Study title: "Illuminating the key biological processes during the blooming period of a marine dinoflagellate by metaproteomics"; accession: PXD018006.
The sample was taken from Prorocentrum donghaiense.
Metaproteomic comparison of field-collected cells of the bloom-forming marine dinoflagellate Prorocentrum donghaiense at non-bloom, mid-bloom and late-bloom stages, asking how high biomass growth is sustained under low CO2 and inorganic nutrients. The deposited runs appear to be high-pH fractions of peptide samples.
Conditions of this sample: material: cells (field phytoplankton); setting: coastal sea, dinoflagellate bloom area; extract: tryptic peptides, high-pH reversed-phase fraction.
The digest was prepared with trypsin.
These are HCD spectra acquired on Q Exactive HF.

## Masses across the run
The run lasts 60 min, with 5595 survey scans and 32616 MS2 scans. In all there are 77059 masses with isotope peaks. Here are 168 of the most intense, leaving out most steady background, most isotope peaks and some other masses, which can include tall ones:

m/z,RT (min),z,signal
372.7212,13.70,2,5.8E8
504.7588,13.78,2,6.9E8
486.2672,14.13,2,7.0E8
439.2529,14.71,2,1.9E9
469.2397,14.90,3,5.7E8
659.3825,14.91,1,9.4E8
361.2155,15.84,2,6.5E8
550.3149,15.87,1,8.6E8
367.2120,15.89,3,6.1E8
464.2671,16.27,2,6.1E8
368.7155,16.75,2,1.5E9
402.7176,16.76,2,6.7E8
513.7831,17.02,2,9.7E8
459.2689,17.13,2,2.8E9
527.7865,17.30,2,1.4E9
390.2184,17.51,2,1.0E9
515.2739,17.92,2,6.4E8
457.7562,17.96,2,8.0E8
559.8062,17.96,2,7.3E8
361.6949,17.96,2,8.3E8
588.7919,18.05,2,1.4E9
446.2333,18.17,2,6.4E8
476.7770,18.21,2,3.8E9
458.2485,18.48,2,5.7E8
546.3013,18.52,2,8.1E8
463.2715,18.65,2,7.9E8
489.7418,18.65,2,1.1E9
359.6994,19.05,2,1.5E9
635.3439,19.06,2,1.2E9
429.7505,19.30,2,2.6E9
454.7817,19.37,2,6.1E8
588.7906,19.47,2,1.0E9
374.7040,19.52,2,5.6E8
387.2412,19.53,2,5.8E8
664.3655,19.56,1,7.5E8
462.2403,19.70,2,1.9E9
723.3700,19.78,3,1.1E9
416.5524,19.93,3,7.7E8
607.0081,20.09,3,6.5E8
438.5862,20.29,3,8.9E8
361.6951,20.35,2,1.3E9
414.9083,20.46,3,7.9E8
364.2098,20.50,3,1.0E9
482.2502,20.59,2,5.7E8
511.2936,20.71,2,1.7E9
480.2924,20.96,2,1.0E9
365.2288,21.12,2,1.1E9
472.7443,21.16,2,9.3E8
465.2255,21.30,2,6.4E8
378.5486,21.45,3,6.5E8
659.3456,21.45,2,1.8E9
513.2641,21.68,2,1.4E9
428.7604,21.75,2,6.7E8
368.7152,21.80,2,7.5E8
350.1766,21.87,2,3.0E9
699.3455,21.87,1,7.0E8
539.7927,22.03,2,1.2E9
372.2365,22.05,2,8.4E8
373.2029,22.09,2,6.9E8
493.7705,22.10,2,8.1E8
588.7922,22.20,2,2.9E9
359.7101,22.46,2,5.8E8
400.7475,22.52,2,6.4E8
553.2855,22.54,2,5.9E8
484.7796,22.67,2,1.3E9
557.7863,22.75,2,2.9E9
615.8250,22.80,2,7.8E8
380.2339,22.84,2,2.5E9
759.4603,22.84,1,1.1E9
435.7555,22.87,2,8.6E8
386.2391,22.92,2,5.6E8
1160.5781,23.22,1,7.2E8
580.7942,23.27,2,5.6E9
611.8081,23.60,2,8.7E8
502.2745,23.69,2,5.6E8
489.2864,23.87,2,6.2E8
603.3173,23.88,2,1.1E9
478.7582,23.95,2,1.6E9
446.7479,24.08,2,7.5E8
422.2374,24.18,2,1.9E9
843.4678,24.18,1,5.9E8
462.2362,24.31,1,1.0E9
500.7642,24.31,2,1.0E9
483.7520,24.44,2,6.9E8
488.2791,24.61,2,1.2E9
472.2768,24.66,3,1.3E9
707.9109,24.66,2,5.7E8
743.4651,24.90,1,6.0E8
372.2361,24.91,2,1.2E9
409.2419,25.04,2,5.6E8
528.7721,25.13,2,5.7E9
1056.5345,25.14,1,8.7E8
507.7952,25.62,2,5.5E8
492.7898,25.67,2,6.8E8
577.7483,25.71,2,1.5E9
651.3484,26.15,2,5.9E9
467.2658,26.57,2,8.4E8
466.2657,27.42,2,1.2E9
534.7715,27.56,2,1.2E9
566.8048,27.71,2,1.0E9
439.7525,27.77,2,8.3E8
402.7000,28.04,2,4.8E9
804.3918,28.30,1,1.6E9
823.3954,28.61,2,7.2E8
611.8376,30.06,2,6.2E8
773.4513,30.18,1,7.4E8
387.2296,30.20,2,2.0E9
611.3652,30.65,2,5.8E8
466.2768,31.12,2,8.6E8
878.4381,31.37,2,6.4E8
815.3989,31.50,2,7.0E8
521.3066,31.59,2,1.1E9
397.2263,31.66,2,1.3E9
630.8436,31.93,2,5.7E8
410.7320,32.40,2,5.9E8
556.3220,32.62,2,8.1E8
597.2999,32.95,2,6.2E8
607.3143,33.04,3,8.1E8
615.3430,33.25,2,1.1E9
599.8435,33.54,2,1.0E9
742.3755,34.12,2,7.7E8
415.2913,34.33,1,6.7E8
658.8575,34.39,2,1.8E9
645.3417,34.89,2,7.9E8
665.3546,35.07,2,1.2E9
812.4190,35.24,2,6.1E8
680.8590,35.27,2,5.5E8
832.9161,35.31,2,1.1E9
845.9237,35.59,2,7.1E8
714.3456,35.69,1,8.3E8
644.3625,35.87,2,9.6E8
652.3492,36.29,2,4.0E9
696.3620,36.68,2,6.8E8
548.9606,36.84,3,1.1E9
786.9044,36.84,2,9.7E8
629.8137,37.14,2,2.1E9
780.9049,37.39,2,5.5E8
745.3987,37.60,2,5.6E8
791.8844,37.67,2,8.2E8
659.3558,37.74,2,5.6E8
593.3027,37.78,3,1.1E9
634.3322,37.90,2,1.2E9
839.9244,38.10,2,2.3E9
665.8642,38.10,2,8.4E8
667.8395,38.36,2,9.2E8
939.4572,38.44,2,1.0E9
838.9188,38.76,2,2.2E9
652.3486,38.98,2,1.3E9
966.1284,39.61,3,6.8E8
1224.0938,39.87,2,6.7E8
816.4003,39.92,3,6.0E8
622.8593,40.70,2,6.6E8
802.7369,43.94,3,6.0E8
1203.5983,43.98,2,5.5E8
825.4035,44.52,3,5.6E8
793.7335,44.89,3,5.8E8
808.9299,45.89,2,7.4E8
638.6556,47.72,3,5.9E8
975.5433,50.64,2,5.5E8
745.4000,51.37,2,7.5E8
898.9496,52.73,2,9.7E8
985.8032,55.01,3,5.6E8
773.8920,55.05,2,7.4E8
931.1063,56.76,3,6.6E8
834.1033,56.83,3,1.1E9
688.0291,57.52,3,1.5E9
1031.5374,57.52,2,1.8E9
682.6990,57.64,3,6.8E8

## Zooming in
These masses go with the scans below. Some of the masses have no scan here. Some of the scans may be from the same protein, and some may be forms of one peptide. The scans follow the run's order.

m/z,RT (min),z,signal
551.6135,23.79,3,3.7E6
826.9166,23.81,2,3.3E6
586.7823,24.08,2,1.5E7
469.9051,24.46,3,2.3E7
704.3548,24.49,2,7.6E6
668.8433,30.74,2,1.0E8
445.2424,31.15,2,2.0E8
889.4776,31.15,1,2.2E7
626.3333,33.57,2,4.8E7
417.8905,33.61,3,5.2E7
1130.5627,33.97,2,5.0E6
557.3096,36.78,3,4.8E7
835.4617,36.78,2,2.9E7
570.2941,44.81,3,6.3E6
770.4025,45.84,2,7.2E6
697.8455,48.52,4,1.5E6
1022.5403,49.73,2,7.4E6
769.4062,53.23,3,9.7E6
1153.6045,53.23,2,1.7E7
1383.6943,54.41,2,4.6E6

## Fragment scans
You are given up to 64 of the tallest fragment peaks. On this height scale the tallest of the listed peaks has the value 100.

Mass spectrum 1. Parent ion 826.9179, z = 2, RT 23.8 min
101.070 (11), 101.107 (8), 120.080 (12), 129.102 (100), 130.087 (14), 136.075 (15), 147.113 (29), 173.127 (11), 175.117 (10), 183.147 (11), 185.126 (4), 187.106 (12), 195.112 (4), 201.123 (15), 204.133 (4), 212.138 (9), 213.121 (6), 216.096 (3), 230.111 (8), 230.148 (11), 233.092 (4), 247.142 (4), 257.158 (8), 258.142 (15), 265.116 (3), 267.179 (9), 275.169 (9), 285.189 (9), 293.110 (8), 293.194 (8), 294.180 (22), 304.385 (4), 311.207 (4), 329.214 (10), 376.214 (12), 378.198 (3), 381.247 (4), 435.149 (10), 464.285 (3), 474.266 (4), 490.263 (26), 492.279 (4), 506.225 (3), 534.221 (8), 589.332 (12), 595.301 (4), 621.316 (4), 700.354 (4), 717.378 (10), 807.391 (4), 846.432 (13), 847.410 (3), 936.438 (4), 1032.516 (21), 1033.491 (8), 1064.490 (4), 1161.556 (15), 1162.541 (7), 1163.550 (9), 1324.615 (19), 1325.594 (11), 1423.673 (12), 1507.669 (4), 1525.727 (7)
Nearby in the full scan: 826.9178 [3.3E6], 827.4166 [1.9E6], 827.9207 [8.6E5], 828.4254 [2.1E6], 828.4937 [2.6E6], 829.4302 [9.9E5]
Top hit: KTVYEWEQVNTQK
Confidence in the match: 99%
Fragment ions: Q immonium (101.070), a(1) (101.107), y(1)-H2O (129.102), y(1)-NH3 (130.087), Y immonium (136.075), y(1) (147.113), int. TV-CO (173.127), int. TV (201.123), b(2)-H2O (212.138), b(2)-NH3 (213.121), int. NT (216.096), int. TQ (230.111), b(2) (230.148), y(2)-H2O (257.158), y(2)-NH3 (258.142), int. YE-CO (265.116), y(2) (275.169), int. YE (293.110), b(3)-H2O (311.207), b(3) (329.214), y(3) (376.214), a(4) (464.285), b(4)-H2O (474.266), y(4) (490.263), b(4) (492.279), y(5) (589.332), b(5) (621.316), y(6)-NH3 (700.354), y(6) (717.378), b(6) (807.391), y(7) (846.432), b(7) (936.438), y(8) (1032.516), b(8) (1064.490), y(9) (1161.556), b(9) (1163.550), y(10) (1324.615), y(11) (1423.673), y(12)-NH3 (1507.669)

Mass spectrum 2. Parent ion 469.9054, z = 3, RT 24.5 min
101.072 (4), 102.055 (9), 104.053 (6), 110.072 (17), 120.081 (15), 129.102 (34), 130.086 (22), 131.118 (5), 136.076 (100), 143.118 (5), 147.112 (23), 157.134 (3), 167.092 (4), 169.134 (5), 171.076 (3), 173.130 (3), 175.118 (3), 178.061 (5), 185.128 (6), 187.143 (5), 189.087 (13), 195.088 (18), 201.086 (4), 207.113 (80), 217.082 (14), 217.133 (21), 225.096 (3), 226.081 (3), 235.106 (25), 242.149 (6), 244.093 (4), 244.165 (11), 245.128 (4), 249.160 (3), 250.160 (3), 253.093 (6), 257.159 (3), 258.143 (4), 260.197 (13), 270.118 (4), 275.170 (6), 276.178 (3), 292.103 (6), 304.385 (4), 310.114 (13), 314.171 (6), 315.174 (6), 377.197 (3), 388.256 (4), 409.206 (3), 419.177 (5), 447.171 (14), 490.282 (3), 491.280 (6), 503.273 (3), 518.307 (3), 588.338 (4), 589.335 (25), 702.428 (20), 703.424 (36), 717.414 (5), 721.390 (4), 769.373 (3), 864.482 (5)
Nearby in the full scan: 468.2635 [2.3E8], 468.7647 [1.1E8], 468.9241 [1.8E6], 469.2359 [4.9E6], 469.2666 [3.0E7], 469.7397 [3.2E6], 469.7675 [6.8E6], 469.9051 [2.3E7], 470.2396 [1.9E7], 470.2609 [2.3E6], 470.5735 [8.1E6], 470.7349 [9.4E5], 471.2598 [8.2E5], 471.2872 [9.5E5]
Top hit: GHDHPFTLNELK
Confidence in the match: 99%
Fragment ions: E immonium (102.055), H immonium (110.072), F immonium (120.081), y(1)-H2O (129.102), y(1)-NH3 (130.086), y(1) (147.112), a(2) (167.092), b(2) (195.088), y(2) (260.197), b(3)-H2O (292.103), b(3) (310.114), a(4) (419.177), b(4) (447.171), y(6) (717.414), y(7) (864.482)

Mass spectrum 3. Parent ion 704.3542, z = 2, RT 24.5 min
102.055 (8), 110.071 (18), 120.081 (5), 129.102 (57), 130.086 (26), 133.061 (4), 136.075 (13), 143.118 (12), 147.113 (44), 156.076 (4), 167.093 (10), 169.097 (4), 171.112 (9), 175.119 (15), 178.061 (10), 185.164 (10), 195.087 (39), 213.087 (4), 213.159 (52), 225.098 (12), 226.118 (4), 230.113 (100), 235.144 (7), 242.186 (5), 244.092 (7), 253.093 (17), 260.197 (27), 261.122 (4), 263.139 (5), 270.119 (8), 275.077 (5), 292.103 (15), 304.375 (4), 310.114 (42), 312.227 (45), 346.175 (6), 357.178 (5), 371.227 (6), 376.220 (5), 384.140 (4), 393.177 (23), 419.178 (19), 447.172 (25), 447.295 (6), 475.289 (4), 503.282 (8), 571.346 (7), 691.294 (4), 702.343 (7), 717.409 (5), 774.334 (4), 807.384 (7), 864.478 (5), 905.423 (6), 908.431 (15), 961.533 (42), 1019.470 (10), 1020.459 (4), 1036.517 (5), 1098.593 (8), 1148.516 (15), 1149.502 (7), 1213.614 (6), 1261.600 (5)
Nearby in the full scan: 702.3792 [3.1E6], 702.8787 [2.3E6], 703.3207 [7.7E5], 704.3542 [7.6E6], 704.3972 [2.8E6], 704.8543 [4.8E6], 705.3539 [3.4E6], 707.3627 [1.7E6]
The same neutral mass as scan 2, at another charge and at about the same time. Recurring here: that scan's b(2), b(3), b(4), y(1), y(2), y(6) and y(7).
Top hit: GHDHPFTLNELK
Confidence in the match: 99%
Fragment ions: E immonium (102.055), H immonium (110.071), F immonium (120.081), y(1)-H2O (129.102), y(1)-NH3 (130.086), y(1) (147.113), a(2) (167.093), b(2) (195.087), int. HD-CO (225.098), y(2)-H2O (242.186), int. NE (244.092), int. HD (253.093), y(2) (260.197), b(3)-H2O (292.103), b(3) (310.114), int. PFT (346.175), int. LNE (357.178), y(3)-H2O (371.227), a(4) (419.178), b(4) (447.172), y(4) (503.282), b(6) (691.294), int. PFTLNE (702.343), y(6) (717.409), b(7)-H2O (774.334), y(7) (864.478), b(8) (905.423), y(8) (961.533), b(9) (1019.470), y(9) (1098.593), b(10) (1148.516), y(10) (1213.614), b(11) (1261.600)

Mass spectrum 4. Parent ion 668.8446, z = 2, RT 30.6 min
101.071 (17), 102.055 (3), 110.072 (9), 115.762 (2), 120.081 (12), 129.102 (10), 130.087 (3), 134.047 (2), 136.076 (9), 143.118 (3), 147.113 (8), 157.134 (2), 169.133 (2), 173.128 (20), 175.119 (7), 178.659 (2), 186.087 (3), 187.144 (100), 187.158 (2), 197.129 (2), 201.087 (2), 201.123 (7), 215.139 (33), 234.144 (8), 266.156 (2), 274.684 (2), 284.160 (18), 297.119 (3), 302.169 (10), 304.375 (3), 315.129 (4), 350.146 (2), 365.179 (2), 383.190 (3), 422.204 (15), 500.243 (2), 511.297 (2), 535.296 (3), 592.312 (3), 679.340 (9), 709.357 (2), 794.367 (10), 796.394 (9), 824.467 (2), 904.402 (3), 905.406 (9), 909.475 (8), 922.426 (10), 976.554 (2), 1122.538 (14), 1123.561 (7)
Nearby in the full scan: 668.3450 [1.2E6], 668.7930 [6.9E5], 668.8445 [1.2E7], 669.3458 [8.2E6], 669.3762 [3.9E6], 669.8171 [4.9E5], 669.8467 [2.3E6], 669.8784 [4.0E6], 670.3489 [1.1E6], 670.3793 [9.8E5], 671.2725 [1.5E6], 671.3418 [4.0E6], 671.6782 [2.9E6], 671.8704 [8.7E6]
Top hit: unassigned

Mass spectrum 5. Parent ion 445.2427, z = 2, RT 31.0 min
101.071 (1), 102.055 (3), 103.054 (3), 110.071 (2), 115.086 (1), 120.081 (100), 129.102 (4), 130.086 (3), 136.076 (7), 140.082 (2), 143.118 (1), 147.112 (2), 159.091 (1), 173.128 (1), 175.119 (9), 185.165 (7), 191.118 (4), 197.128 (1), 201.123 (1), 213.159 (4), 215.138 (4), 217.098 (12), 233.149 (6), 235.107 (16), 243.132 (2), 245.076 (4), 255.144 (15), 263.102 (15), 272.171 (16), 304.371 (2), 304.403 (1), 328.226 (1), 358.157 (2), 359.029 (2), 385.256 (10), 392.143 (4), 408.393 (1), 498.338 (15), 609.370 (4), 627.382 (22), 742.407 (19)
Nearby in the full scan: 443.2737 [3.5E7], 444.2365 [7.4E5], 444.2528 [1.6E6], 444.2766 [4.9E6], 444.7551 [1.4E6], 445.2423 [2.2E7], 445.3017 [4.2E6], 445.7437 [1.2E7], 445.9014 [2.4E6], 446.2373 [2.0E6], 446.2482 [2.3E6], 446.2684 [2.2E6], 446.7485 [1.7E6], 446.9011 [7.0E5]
Top hit: FDELLPR
Confidence in the match: 99%
Fragment ions: E immonium (102.055), F immonium (120.081), y(1) (175.119), int. EL-CO (215.138), a(2) (235.107), int. EL (243.132), int. DE (245.076), y(2)-NH3 (255.144), b(2) (263.102), y(2) (272.171), int. DEL (358.157), y(3) (385.256), b(3) (392.143), y(4) (498.338), y(5)-H2O (609.370), y(5) (627.382), y(6) (742.407)

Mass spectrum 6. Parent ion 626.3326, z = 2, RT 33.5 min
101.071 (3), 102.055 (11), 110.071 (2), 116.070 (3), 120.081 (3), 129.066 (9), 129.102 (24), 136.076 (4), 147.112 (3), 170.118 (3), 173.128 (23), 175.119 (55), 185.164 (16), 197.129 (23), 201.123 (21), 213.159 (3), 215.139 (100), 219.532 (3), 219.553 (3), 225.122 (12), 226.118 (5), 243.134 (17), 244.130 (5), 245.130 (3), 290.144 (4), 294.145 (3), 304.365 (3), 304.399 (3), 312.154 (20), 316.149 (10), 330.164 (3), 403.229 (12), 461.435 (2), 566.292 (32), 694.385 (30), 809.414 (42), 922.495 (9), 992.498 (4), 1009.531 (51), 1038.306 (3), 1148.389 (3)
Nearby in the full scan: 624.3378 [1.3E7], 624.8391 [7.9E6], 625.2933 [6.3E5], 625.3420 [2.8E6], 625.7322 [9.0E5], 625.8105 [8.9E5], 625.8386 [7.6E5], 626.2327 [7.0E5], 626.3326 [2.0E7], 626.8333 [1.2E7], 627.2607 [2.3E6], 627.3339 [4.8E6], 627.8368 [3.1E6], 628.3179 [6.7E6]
Top hit: EISLDKYLDR
Confidence in the match: 99%
Fragment ions: a(1) (102.055), Y immonium (136.076), int. IS-CO (173.128), y(1) (175.119), int. IS (201.123), a(2) (215.139), b(2)-H2O (225.122), b(2) (243.134), int. DK (244.130), y(2) (290.144), b(3)-H2O (312.154), int. SLD (316.149), b(3) (330.164), y(3) (403.229), y(4) (566.292), y(5) (694.385), y(6) (809.414), y(7) (922.495), y(8)-NH3 (992.498), y(8) (1009.531)

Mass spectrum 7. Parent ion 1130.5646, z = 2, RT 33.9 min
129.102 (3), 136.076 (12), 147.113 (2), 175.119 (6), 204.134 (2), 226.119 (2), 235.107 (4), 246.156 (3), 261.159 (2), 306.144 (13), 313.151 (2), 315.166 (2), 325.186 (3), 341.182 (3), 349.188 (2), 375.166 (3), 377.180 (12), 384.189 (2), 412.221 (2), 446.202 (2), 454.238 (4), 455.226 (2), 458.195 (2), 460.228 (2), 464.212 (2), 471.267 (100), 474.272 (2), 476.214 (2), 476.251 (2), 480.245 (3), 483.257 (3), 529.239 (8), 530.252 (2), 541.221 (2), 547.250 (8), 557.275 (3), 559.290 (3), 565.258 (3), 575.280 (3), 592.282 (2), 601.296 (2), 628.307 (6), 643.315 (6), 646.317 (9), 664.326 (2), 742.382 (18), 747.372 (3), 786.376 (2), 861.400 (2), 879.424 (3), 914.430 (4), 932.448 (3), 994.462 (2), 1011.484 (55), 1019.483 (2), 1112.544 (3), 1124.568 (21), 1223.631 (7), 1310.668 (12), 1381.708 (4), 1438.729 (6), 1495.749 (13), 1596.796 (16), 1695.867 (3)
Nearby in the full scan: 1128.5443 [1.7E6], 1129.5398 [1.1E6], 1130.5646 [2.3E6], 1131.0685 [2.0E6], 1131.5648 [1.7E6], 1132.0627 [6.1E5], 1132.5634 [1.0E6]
Top hit: AAYASTVTGGASVLPGDVGDPQAR
Confidence in the match: 99%
Fragment ions: Y immonium (136.076), y(1) (175.119), int. PQ (226.119), int. AY (235.107), y(2) (246.156), b(3) (306.144), int. VTGG (315.166), a(4) (349.188), b(4) (377.180), b(5)-H2O (446.202), y(4)-NH3 (454.238), b(5) (464.212), y(4) (471.267), int. PGDVGD (541.221), b(6)-H2O (547.250), b(6) (565.258), y(6) (643.315), b(7)-H2O (646.317), b(7) (664.326), y(7) (742.382), b(8)-H2O (747.372), b(10)-H2O (861.400), b(10) (879.424), y(9) (914.430), b(11)-H2O (932.448), y(10)-NH3 (994.462), y(10) (1011.484), b(12)-H2O (1019.483), y(11) (1124.568), y(12) (1223.631), y(13) (1310.668), y(14) (1381.708), y(15) (1438.729), y(16) (1495.749), y(17) (1596.796), y(18) (1695.867)

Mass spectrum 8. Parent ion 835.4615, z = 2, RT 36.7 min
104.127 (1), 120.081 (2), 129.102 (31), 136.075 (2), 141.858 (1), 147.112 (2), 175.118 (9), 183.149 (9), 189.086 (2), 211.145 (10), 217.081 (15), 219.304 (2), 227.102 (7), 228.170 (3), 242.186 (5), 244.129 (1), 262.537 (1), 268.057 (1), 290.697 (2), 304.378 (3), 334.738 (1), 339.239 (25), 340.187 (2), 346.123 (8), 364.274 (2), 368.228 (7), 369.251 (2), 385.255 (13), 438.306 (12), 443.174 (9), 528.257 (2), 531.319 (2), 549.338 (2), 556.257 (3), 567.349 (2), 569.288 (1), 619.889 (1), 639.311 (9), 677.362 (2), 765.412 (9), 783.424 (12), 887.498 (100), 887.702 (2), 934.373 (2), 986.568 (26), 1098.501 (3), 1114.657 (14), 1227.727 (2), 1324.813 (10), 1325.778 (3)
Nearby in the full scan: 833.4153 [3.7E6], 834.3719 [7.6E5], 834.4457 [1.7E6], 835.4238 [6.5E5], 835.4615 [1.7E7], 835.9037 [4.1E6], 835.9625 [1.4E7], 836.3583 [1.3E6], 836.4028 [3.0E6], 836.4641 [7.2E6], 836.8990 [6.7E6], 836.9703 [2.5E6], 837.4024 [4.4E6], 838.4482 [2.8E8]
Top hit: TDEPLKVPIYEPLR
Confidence in the match: 99%
Fragment ions: Y immonium (136.075), y(1) (175.118), int. PL-CO (183.149), a(2) (189.086), int. PL (211.145), b(2) (217.081), int. EP (227.102), int. KV (228.170), int. LK (242.186), int. PLK (339.239), int. EPL (340.187), b(3) (346.123), y(3)-NH3 (368.228), y(3) (385.255), int. PLKV (438.306), b(4) (443.174), b(5) (556.257), y(5) (677.362), b(7)-H2O (765.412), b(7) (783.424), y(7) (887.498), y(8) (986.568), y(9) (1114.657), y(10) (1227.727), y(11) (1324.813)

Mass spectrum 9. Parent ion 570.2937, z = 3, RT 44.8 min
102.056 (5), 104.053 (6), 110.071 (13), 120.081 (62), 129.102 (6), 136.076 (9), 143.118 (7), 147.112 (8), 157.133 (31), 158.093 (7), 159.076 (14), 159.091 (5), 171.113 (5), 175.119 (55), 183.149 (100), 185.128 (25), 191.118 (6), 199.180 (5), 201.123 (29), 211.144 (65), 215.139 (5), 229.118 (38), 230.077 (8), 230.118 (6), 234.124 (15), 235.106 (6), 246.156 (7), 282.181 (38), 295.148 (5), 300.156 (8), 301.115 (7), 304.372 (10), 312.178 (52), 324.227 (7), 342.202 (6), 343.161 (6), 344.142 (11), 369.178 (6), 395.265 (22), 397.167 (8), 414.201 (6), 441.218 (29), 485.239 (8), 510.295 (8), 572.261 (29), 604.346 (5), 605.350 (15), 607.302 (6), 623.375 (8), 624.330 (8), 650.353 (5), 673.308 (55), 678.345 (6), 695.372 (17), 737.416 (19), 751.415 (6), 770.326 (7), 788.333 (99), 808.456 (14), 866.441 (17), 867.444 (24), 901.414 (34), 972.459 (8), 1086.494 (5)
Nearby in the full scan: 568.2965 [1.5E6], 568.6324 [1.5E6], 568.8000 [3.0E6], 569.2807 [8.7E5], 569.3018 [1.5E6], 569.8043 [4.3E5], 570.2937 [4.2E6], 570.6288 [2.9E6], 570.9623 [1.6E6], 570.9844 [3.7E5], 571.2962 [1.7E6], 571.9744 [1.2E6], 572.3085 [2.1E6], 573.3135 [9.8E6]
Top hit: LPLALDNALDTMEHR
Confidence in the match: 99%
Fragment ions: E immonium (102.056), M immonium (104.053), H immonium (110.071), int. LA-CO (157.133), y(1)-NH3 (158.093), y(1) (175.119), a(2) (183.149), int. LA (185.128), int. LD-CO (201.123), b(2) (211.144), int. LD (229.118), int. DN (230.077), int. PLA (282.181), y(2)-NH3 (295.148), int. ALD (300.156), int. DNA (301.115), y(2) (312.178), b(3) (324.227), int. LDN (343.161), b(4) (395.265), int. ALDN (414.201), y(3) (441.218), int. PLALD (510.295), y(4) (572.261), b(6) (623.375), int. PLALDN (624.330), y(5) (673.308), b(7) (737.416), y(6)-H2O (770.326), y(6) (788.333), b(8) (808.456), y(7) (901.414), y(8) (972.459), y(9) (1086.494)

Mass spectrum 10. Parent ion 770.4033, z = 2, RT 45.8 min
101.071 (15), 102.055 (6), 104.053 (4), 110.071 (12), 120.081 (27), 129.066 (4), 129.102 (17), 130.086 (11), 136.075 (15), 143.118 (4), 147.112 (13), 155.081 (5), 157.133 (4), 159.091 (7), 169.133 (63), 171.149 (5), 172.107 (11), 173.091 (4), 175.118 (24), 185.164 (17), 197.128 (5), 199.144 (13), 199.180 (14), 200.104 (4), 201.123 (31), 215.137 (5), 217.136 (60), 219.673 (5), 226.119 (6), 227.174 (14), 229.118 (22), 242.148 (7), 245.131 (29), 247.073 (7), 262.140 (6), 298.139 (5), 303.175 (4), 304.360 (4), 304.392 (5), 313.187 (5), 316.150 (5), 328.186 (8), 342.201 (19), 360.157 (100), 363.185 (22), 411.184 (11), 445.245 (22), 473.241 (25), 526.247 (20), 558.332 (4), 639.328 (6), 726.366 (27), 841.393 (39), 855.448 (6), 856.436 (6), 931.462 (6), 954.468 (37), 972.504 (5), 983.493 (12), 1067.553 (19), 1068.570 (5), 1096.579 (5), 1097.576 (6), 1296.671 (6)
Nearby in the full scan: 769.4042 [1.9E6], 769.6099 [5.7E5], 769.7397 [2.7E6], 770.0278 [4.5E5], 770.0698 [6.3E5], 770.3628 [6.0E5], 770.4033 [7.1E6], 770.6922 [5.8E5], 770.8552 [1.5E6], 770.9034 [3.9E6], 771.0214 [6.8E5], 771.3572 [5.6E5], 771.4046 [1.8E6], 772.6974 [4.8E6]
Top hit: LMDIIIN(deam)SLYTDK
Confidence in the match: 99%
Fragment ions: M immonium (104.053), y(1)-H2O (129.102), y(1)-NH3 (130.086), Y immonium (136.075), y(1) (147.112), int. II-CO (199.180), int. SL (201.123), a(2) (217.136), int. II (227.174), int. DI (229.118), b(2) (245.131), int. MD (247.073), y(2) (262.140), int. IN(deam)S-H2O (298.139), int. IN(deam)S (316.150), int. DII (342.201), b(3) (360.157), y(3) (363.185), a(4) (445.245), b(4) (473.241), y(4) (526.247), y(5) (639.328), y(6) (726.366), y(7) (841.393), y(8) (954.468), y(9) (1067.553)

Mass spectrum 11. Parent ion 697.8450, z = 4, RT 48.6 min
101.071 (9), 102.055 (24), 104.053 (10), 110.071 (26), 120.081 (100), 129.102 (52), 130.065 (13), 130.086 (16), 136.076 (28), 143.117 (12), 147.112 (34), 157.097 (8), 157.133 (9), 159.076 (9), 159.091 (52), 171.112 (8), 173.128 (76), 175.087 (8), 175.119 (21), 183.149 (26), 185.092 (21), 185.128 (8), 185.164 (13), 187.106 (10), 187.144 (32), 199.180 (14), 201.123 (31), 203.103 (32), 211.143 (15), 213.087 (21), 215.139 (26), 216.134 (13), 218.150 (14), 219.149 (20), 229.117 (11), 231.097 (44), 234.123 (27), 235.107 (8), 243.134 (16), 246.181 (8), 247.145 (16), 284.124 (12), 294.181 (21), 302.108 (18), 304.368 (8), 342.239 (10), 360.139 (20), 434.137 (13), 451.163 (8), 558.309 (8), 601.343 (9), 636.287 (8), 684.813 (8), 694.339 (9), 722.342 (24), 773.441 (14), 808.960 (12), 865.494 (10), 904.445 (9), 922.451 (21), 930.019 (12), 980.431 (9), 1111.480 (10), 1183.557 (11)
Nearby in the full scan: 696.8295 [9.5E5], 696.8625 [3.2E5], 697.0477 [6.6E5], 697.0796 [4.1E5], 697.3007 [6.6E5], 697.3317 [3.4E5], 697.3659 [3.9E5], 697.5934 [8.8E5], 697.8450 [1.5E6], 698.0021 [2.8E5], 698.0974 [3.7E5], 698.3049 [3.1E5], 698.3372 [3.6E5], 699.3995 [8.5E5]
Top hit: SISKDYLDPLAYTHFNAEGEIEFK selected as M+1
Confidence in the match: 90%
Fragment ions: E immonium (102.055), H immonium (110.071), F immonium (120.081), y(1)-H2O (129.102), y(1)-NH3 (130.086), Y immonium (136.076), y(1) (147.112), a(2) (173.128), b(2) (201.123), y(2) (294.181), b(6) (694.339), b(8)-H2O (904.445), b(8) (922.451), y(10) (1183.557)

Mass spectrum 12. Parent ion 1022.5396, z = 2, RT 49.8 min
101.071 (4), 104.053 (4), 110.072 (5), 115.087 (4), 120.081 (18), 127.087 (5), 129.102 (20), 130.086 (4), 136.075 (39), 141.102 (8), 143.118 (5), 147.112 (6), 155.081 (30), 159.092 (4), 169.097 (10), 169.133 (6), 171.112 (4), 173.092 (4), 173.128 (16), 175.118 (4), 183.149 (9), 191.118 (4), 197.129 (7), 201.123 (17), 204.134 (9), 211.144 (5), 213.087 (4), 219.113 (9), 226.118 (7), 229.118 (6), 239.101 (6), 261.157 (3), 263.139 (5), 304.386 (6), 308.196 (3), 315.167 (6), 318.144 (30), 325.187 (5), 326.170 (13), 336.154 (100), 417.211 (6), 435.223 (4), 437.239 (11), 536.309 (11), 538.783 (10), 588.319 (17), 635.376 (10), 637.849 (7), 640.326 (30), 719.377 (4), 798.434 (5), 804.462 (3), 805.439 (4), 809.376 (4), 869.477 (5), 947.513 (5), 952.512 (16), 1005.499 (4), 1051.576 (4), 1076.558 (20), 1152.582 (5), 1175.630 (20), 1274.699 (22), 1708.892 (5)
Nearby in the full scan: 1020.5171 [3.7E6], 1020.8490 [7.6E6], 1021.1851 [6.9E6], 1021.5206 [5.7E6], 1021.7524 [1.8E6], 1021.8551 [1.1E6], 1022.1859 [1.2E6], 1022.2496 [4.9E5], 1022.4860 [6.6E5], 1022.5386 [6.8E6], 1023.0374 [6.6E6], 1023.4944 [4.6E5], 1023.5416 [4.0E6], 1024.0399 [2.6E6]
Top hit: KADPVEPPIEVVYATVPGY
Confidence in the match: 99%
Fragment ions: int. PG-CO (127.087), Y immonium (136.075), int. PG (155.081), int. PV-CO (169.133), int. AT (173.092), int. TV-CO (173.128), int. PI-CO (183.149), int. PV (197.129), int. TV (201.123), int. PI (211.144), int. DP (213.087), int. VE (229.118), y(2) (239.101), int. VY (263.139), int. PPI (308.196), b(3) (315.167), y(3)-H2O (318.144), int. PVE (326.170), y(3) (336.154), y(4)-H2O (417.211), y(4) (435.223), int. EPPI (437.239), int. PPIEV (536.309), b(10)^2 (538.783), b(11)^2 (588.319), int. PPIEVV (635.376), b(12)^2 (637.849), b(6) (640.326), b(13)^2 (719.377), b(15)^2 (805.439), b(9) (947.513), b(10) (1076.558), b(11) (1175.630), b(12) (1274.699), b(16) (1708.892)

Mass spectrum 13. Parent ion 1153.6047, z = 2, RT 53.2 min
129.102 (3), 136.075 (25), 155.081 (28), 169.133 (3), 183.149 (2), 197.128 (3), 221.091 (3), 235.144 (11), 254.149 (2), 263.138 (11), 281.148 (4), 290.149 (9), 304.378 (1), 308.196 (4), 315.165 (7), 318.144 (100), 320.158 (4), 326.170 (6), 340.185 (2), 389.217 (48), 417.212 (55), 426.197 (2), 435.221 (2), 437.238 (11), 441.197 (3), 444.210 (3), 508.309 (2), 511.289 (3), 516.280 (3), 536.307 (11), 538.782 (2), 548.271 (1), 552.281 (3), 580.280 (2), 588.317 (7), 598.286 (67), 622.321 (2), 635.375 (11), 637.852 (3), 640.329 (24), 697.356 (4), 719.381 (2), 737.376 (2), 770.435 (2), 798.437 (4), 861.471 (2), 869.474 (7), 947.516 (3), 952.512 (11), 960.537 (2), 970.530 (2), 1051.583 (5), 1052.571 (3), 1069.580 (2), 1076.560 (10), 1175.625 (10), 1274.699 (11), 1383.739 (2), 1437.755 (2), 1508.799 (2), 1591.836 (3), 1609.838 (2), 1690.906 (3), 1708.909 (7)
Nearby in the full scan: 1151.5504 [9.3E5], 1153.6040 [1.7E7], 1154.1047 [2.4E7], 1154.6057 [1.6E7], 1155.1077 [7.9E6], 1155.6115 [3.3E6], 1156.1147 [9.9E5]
Against scan 12, the neutral mass is about 262.13 Da heavier. Shared peaks include scan 12's b(10), b(10)^2, b(11), b(11)^2, b(12), b(12)^2, b(13)^2 and b(16). Shifted by that mass: that scan's y(3) to 598.286 (y(5) here), y(4) to 697.356 (y(6) here).
Top hit: KADPVEPPIEVVYATVPGYVY
Confidence in the match: 99%
Fragment ions: Y immonium (136.075), int. VPG (254.149), y(2)-H2O (263.138), y(2) (281.148), int. PPI (308.196), b(3) (315.165), int. PGY (318.144), int. GYV (320.158), int. PVE (326.170), int. PIE (340.185), int. VPGY (417.212), y(3)-H2O (426.197), int. VYAT (435.221), int. EPPI (437.238), int. DPVE (441.197), y(3) (444.210), b(5) (511.289), int. PPIEV (536.307), b(10)^2 (538.782), b(11)^2 (588.317), y(5) (598.286), b(6)-H2O (622.321), int. PPIEVV (635.375), b(12)^2 (637.852), b(6) (640.329), y(6) (697.356), b(13)^2 (719.381), b(7) (737.376), b(9) (947.516), b(10) (1076.560), b(11) (1175.625), b(12) (1274.699), b(13) (1437.755), b(14) (1508.799), b(15)-H2O (1591.836), b(15) (1609.838), b(16)-H2O (1690.906), b(16) (1708.909)

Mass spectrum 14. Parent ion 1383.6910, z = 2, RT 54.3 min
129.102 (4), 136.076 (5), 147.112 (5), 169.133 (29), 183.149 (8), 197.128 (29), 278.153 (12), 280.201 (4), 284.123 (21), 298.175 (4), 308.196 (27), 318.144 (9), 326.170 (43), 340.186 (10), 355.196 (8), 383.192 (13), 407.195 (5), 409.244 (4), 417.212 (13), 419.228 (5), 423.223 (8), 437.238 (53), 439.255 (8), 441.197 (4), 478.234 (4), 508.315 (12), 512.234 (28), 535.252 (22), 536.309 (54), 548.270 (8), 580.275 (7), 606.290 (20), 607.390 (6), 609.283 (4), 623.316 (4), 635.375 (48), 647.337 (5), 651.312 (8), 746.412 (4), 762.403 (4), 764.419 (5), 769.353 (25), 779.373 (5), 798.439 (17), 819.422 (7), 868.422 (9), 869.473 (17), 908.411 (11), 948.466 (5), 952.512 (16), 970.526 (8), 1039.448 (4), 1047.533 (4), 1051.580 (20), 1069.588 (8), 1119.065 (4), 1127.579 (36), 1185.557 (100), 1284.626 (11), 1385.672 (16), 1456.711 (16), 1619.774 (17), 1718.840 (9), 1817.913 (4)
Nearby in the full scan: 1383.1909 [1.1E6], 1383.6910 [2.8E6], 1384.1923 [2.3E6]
Top hit: ADPVEPPIEVVYATVPGYVYAGAEMK selected as M+1
Confidence in the match: 99%
Fragment ions: y(1)-H2O (129.102), Y immonium (136.076), y(1) (147.112), int. PV-CO (169.133), int. PV (197.128), y(2) (278.153), b(3) (284.123), int. TVP (298.175), int. PPI (308.196), int. PGY (318.144), int. PVE (326.170), int. PIE (340.186), a(4) (355.196), b(4) (383.192), y(3) (407.195), int. VPGY (417.212), int. PVEP (423.223), int. EPPI (437.238), int. PIEV (439.255), int. DPVE (441.197), y(4) (478.234), b(5) (512.234), y(5) (535.252), int. PPIEV (536.309), int. PGYVY (580.275), y(6) (606.290), b(6) (609.283), int. PPIEVV (635.375), int. PGYVYA (651.312), y(7) (769.353), b(8) (819.422), y(8) (868.422), b(9) (948.466), b(10) (1047.533), y(21)-NH3^2 (1119.065), y(21)^2 (1127.579), y(11) (1185.557), y(12) (1284.626), y(13) (1385.672), y(14) (1456.711), y(15) (1619.774), y(16) (1718.840), y(17) (1817.913)

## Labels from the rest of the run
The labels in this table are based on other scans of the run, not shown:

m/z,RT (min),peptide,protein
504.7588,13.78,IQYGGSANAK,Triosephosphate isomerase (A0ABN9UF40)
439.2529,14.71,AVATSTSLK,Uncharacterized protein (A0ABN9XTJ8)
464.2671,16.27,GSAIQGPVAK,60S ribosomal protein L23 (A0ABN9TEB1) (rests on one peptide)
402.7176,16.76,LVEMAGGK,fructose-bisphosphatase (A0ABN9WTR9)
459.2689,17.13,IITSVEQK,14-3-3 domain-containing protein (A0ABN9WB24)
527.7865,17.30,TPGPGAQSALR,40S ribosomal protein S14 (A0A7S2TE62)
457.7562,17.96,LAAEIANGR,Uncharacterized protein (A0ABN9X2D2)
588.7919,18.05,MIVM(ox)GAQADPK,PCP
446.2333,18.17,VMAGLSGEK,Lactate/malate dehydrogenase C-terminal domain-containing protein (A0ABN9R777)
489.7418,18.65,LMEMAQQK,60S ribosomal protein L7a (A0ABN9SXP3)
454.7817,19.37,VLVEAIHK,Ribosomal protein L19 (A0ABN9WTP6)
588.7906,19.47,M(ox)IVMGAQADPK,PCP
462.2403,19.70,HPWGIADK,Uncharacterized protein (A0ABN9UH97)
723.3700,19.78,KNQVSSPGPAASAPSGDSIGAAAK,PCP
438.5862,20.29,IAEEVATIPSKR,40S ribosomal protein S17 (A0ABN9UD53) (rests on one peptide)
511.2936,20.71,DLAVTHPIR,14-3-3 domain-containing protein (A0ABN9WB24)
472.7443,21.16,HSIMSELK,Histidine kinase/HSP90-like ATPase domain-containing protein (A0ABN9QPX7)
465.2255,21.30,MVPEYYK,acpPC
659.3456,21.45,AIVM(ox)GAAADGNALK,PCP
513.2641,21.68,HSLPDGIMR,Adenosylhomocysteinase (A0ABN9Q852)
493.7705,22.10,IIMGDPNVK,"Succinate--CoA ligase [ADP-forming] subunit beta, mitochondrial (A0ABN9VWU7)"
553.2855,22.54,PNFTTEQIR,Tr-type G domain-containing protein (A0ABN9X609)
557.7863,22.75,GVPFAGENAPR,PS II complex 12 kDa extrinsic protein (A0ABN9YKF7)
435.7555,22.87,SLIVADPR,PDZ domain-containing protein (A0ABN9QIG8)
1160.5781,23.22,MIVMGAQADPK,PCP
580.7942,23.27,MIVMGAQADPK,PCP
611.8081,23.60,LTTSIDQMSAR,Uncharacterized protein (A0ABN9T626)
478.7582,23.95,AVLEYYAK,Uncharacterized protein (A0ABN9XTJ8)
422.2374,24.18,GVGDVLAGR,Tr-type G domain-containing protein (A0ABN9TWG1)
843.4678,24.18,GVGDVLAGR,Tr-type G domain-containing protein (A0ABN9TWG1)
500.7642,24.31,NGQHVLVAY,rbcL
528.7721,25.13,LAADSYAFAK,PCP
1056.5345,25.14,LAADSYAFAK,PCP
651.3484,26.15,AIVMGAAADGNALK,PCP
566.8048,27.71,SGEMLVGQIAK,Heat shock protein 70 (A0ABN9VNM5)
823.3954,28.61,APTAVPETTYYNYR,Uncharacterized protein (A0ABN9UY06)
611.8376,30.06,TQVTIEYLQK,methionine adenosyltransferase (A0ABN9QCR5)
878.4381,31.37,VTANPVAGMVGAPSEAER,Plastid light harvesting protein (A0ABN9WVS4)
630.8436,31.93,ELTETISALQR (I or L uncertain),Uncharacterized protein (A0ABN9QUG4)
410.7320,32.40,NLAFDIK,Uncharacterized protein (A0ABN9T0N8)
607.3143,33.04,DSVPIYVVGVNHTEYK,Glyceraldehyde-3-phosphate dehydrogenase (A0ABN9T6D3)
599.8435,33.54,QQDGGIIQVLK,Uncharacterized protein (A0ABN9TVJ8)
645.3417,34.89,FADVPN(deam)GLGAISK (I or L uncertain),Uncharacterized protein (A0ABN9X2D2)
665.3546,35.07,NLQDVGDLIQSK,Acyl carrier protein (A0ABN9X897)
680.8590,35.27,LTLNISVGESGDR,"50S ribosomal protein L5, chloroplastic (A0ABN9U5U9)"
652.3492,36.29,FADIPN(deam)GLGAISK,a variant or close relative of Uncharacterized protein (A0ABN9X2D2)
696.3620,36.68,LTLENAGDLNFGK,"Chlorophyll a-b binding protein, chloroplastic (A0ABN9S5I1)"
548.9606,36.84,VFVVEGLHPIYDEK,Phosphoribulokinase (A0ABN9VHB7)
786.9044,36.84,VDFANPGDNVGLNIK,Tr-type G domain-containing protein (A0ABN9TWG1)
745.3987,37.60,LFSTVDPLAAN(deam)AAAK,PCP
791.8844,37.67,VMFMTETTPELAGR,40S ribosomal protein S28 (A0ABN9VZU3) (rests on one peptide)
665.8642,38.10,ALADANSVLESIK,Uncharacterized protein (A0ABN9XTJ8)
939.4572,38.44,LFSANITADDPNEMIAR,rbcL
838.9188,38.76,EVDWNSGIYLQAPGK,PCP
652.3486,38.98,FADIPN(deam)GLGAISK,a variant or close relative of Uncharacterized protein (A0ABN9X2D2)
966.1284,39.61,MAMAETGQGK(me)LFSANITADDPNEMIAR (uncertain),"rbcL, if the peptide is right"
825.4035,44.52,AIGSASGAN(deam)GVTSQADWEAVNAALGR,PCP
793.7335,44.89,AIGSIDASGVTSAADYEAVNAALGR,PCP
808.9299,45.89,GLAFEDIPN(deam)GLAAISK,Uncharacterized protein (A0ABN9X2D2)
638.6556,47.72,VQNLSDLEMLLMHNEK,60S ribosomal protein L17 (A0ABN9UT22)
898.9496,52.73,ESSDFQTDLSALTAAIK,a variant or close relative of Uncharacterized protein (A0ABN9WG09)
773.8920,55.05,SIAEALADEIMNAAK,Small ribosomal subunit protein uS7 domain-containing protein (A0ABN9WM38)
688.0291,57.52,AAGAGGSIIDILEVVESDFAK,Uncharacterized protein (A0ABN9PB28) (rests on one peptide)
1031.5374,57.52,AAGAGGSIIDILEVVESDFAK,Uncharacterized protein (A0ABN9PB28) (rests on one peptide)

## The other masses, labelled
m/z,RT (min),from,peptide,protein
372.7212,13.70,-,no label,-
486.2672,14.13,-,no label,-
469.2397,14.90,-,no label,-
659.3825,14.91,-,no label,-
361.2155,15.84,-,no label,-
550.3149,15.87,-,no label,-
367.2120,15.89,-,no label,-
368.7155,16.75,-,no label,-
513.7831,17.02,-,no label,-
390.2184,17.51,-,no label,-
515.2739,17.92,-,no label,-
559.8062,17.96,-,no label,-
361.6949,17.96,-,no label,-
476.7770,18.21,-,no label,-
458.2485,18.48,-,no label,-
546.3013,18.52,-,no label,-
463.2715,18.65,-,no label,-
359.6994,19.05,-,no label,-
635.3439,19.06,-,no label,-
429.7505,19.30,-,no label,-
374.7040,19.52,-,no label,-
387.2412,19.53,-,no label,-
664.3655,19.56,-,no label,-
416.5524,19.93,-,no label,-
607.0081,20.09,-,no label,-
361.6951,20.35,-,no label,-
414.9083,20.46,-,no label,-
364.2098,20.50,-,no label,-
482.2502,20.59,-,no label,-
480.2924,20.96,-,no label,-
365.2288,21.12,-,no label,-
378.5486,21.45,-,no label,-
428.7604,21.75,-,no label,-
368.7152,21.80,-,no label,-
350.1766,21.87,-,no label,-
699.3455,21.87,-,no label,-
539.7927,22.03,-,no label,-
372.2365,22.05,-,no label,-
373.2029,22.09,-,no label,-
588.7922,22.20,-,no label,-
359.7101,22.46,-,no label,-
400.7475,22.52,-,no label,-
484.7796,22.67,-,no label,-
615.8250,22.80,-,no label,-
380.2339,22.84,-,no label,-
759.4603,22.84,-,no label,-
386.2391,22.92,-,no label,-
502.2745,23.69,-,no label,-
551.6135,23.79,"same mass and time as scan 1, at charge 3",KTVYEWEQVNTQK,Histidine kinase/HSP90-like ATPase domain-containing protein (A0ABN9WQ13)
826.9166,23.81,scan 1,KTVYEWEQVNTQK,Histidine kinase/HSP90-like ATPase domain-containing protein (A0ABN9WQ13)
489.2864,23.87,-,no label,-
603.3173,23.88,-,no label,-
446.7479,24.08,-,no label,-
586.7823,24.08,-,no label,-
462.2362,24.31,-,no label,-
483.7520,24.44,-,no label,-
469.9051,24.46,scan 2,GHDHPFTLNELK,Uncharacterized protein (A0ABN9QKM5)
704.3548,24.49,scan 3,GHDHPFTLNELK,Uncharacterized protein (A0ABN9QKM5)
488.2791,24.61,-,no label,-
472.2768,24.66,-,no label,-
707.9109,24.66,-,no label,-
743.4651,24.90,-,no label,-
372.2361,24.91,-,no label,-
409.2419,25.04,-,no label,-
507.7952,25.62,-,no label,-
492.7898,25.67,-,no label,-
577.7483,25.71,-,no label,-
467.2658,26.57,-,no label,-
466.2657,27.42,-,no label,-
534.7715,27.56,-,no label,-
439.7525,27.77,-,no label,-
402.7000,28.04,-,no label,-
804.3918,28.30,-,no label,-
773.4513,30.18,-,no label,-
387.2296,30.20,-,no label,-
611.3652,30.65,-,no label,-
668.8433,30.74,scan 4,no label,-
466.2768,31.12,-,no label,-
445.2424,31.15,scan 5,FDELLPR,Histidine kinase/HSP90-like ATPase domain-containing protein (A0ABN9WQ13)
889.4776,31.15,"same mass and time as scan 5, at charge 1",FDELLPR,Histidine kinase/HSP90-like ATPase domain-containing protein (A0ABN9WQ13)
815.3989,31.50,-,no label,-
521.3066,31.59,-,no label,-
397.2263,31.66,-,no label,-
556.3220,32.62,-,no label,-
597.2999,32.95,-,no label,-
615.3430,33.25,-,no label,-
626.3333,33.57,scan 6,EISLDKYLDR,Histidine kinase/HSP90-like ATPase domain-containing protein (A0ABN9WQ13)
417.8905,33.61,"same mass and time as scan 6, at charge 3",EISLDKYLDR,Histidine kinase/HSP90-like ATPase domain-containing protein (A0ABN9WQ13)
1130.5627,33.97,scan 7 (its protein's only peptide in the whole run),AAYASTVTGGASVLPGDVGDPQAR,Arsenite methyltransferase (A0ABN9X6W1) (rests on one peptide)
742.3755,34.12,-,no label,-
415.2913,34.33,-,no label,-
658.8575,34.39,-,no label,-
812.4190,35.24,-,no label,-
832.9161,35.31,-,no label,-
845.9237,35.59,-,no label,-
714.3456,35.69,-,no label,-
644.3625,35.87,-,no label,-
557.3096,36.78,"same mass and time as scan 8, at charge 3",TDEPLKVPIYEPLR,Uncharacterized protein (A0ABN9QKM5)
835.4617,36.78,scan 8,TDEPLKVPIYEPLR,Uncharacterized protein (A0ABN9QKM5)
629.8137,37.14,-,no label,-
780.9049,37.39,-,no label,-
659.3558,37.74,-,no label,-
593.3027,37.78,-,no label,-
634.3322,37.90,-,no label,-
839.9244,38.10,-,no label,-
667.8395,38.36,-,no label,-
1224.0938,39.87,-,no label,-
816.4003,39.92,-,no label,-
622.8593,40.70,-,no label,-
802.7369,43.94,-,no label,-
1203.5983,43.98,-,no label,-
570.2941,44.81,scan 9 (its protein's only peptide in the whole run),LPLALDNALDTMEHR,Uncharacterized protein (A0ABN9U9A2) (rests on one peptide)
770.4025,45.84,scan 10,LMDIIIN(deam)SLYTDK,Histidine kinase/HSP90-like ATPase domain-containing protein (A0ABN9WQ13)
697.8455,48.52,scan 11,SISKDYLDPLAYTHFNAEGEIEFK selected as M+1,Histidine kinase/HSP90-like ATPase domain-containing protein (A0ABN9WQ13)
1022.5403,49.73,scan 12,KADPVEPPIEVVYATVPGY,Peptidylprolyl isomerase (A0ABN9UWE8)
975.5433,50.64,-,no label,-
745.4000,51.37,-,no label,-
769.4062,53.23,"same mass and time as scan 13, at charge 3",KADPVEPPIEVVYATVPGYVY,Peptidylprolyl isomerase (A0ABN9UWE8)
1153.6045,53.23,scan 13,KADPVEPPIEVVYATVPGYVY,Peptidylprolyl isomerase (A0ABN9UWE8)
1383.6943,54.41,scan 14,ADPVEPPIEVVYATVPGYVYAGAEMK selected as M+1,Peptidylprolyl isomerase (A0ABN9UWE8)
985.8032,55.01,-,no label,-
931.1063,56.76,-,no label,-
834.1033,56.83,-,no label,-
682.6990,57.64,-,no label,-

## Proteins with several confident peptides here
- Scans 1, 5, 6, 10 and 11: 5 peptides of Histidine kinase/HSP90-like ATPase domain-containing protein (PCOR1329_LOCUS69504, A0ABN9WQ13, Prorocentrum cordatum). These scans cover residues 61-73, 300-312, 333-356, 393-399 and 526-535 of its 800 residues.
- Scans 2, 3 and 8: 2 peptides of Uncharacterized protein (PCOR1329_LOCUS11967, A0ABN9QKM5, Prorocentrum cordatum). These scans cover residues 129-140 and 175-188 of its 191 residues.
- Scans 12, 13 and 14: 3 peptides of Peptidylprolyl isomerase (PCOR1329_LOCUS51713, A0ABN9UWE8, Prorocentrum cordatum). These scans cover residues 169-195 of its 204 residues.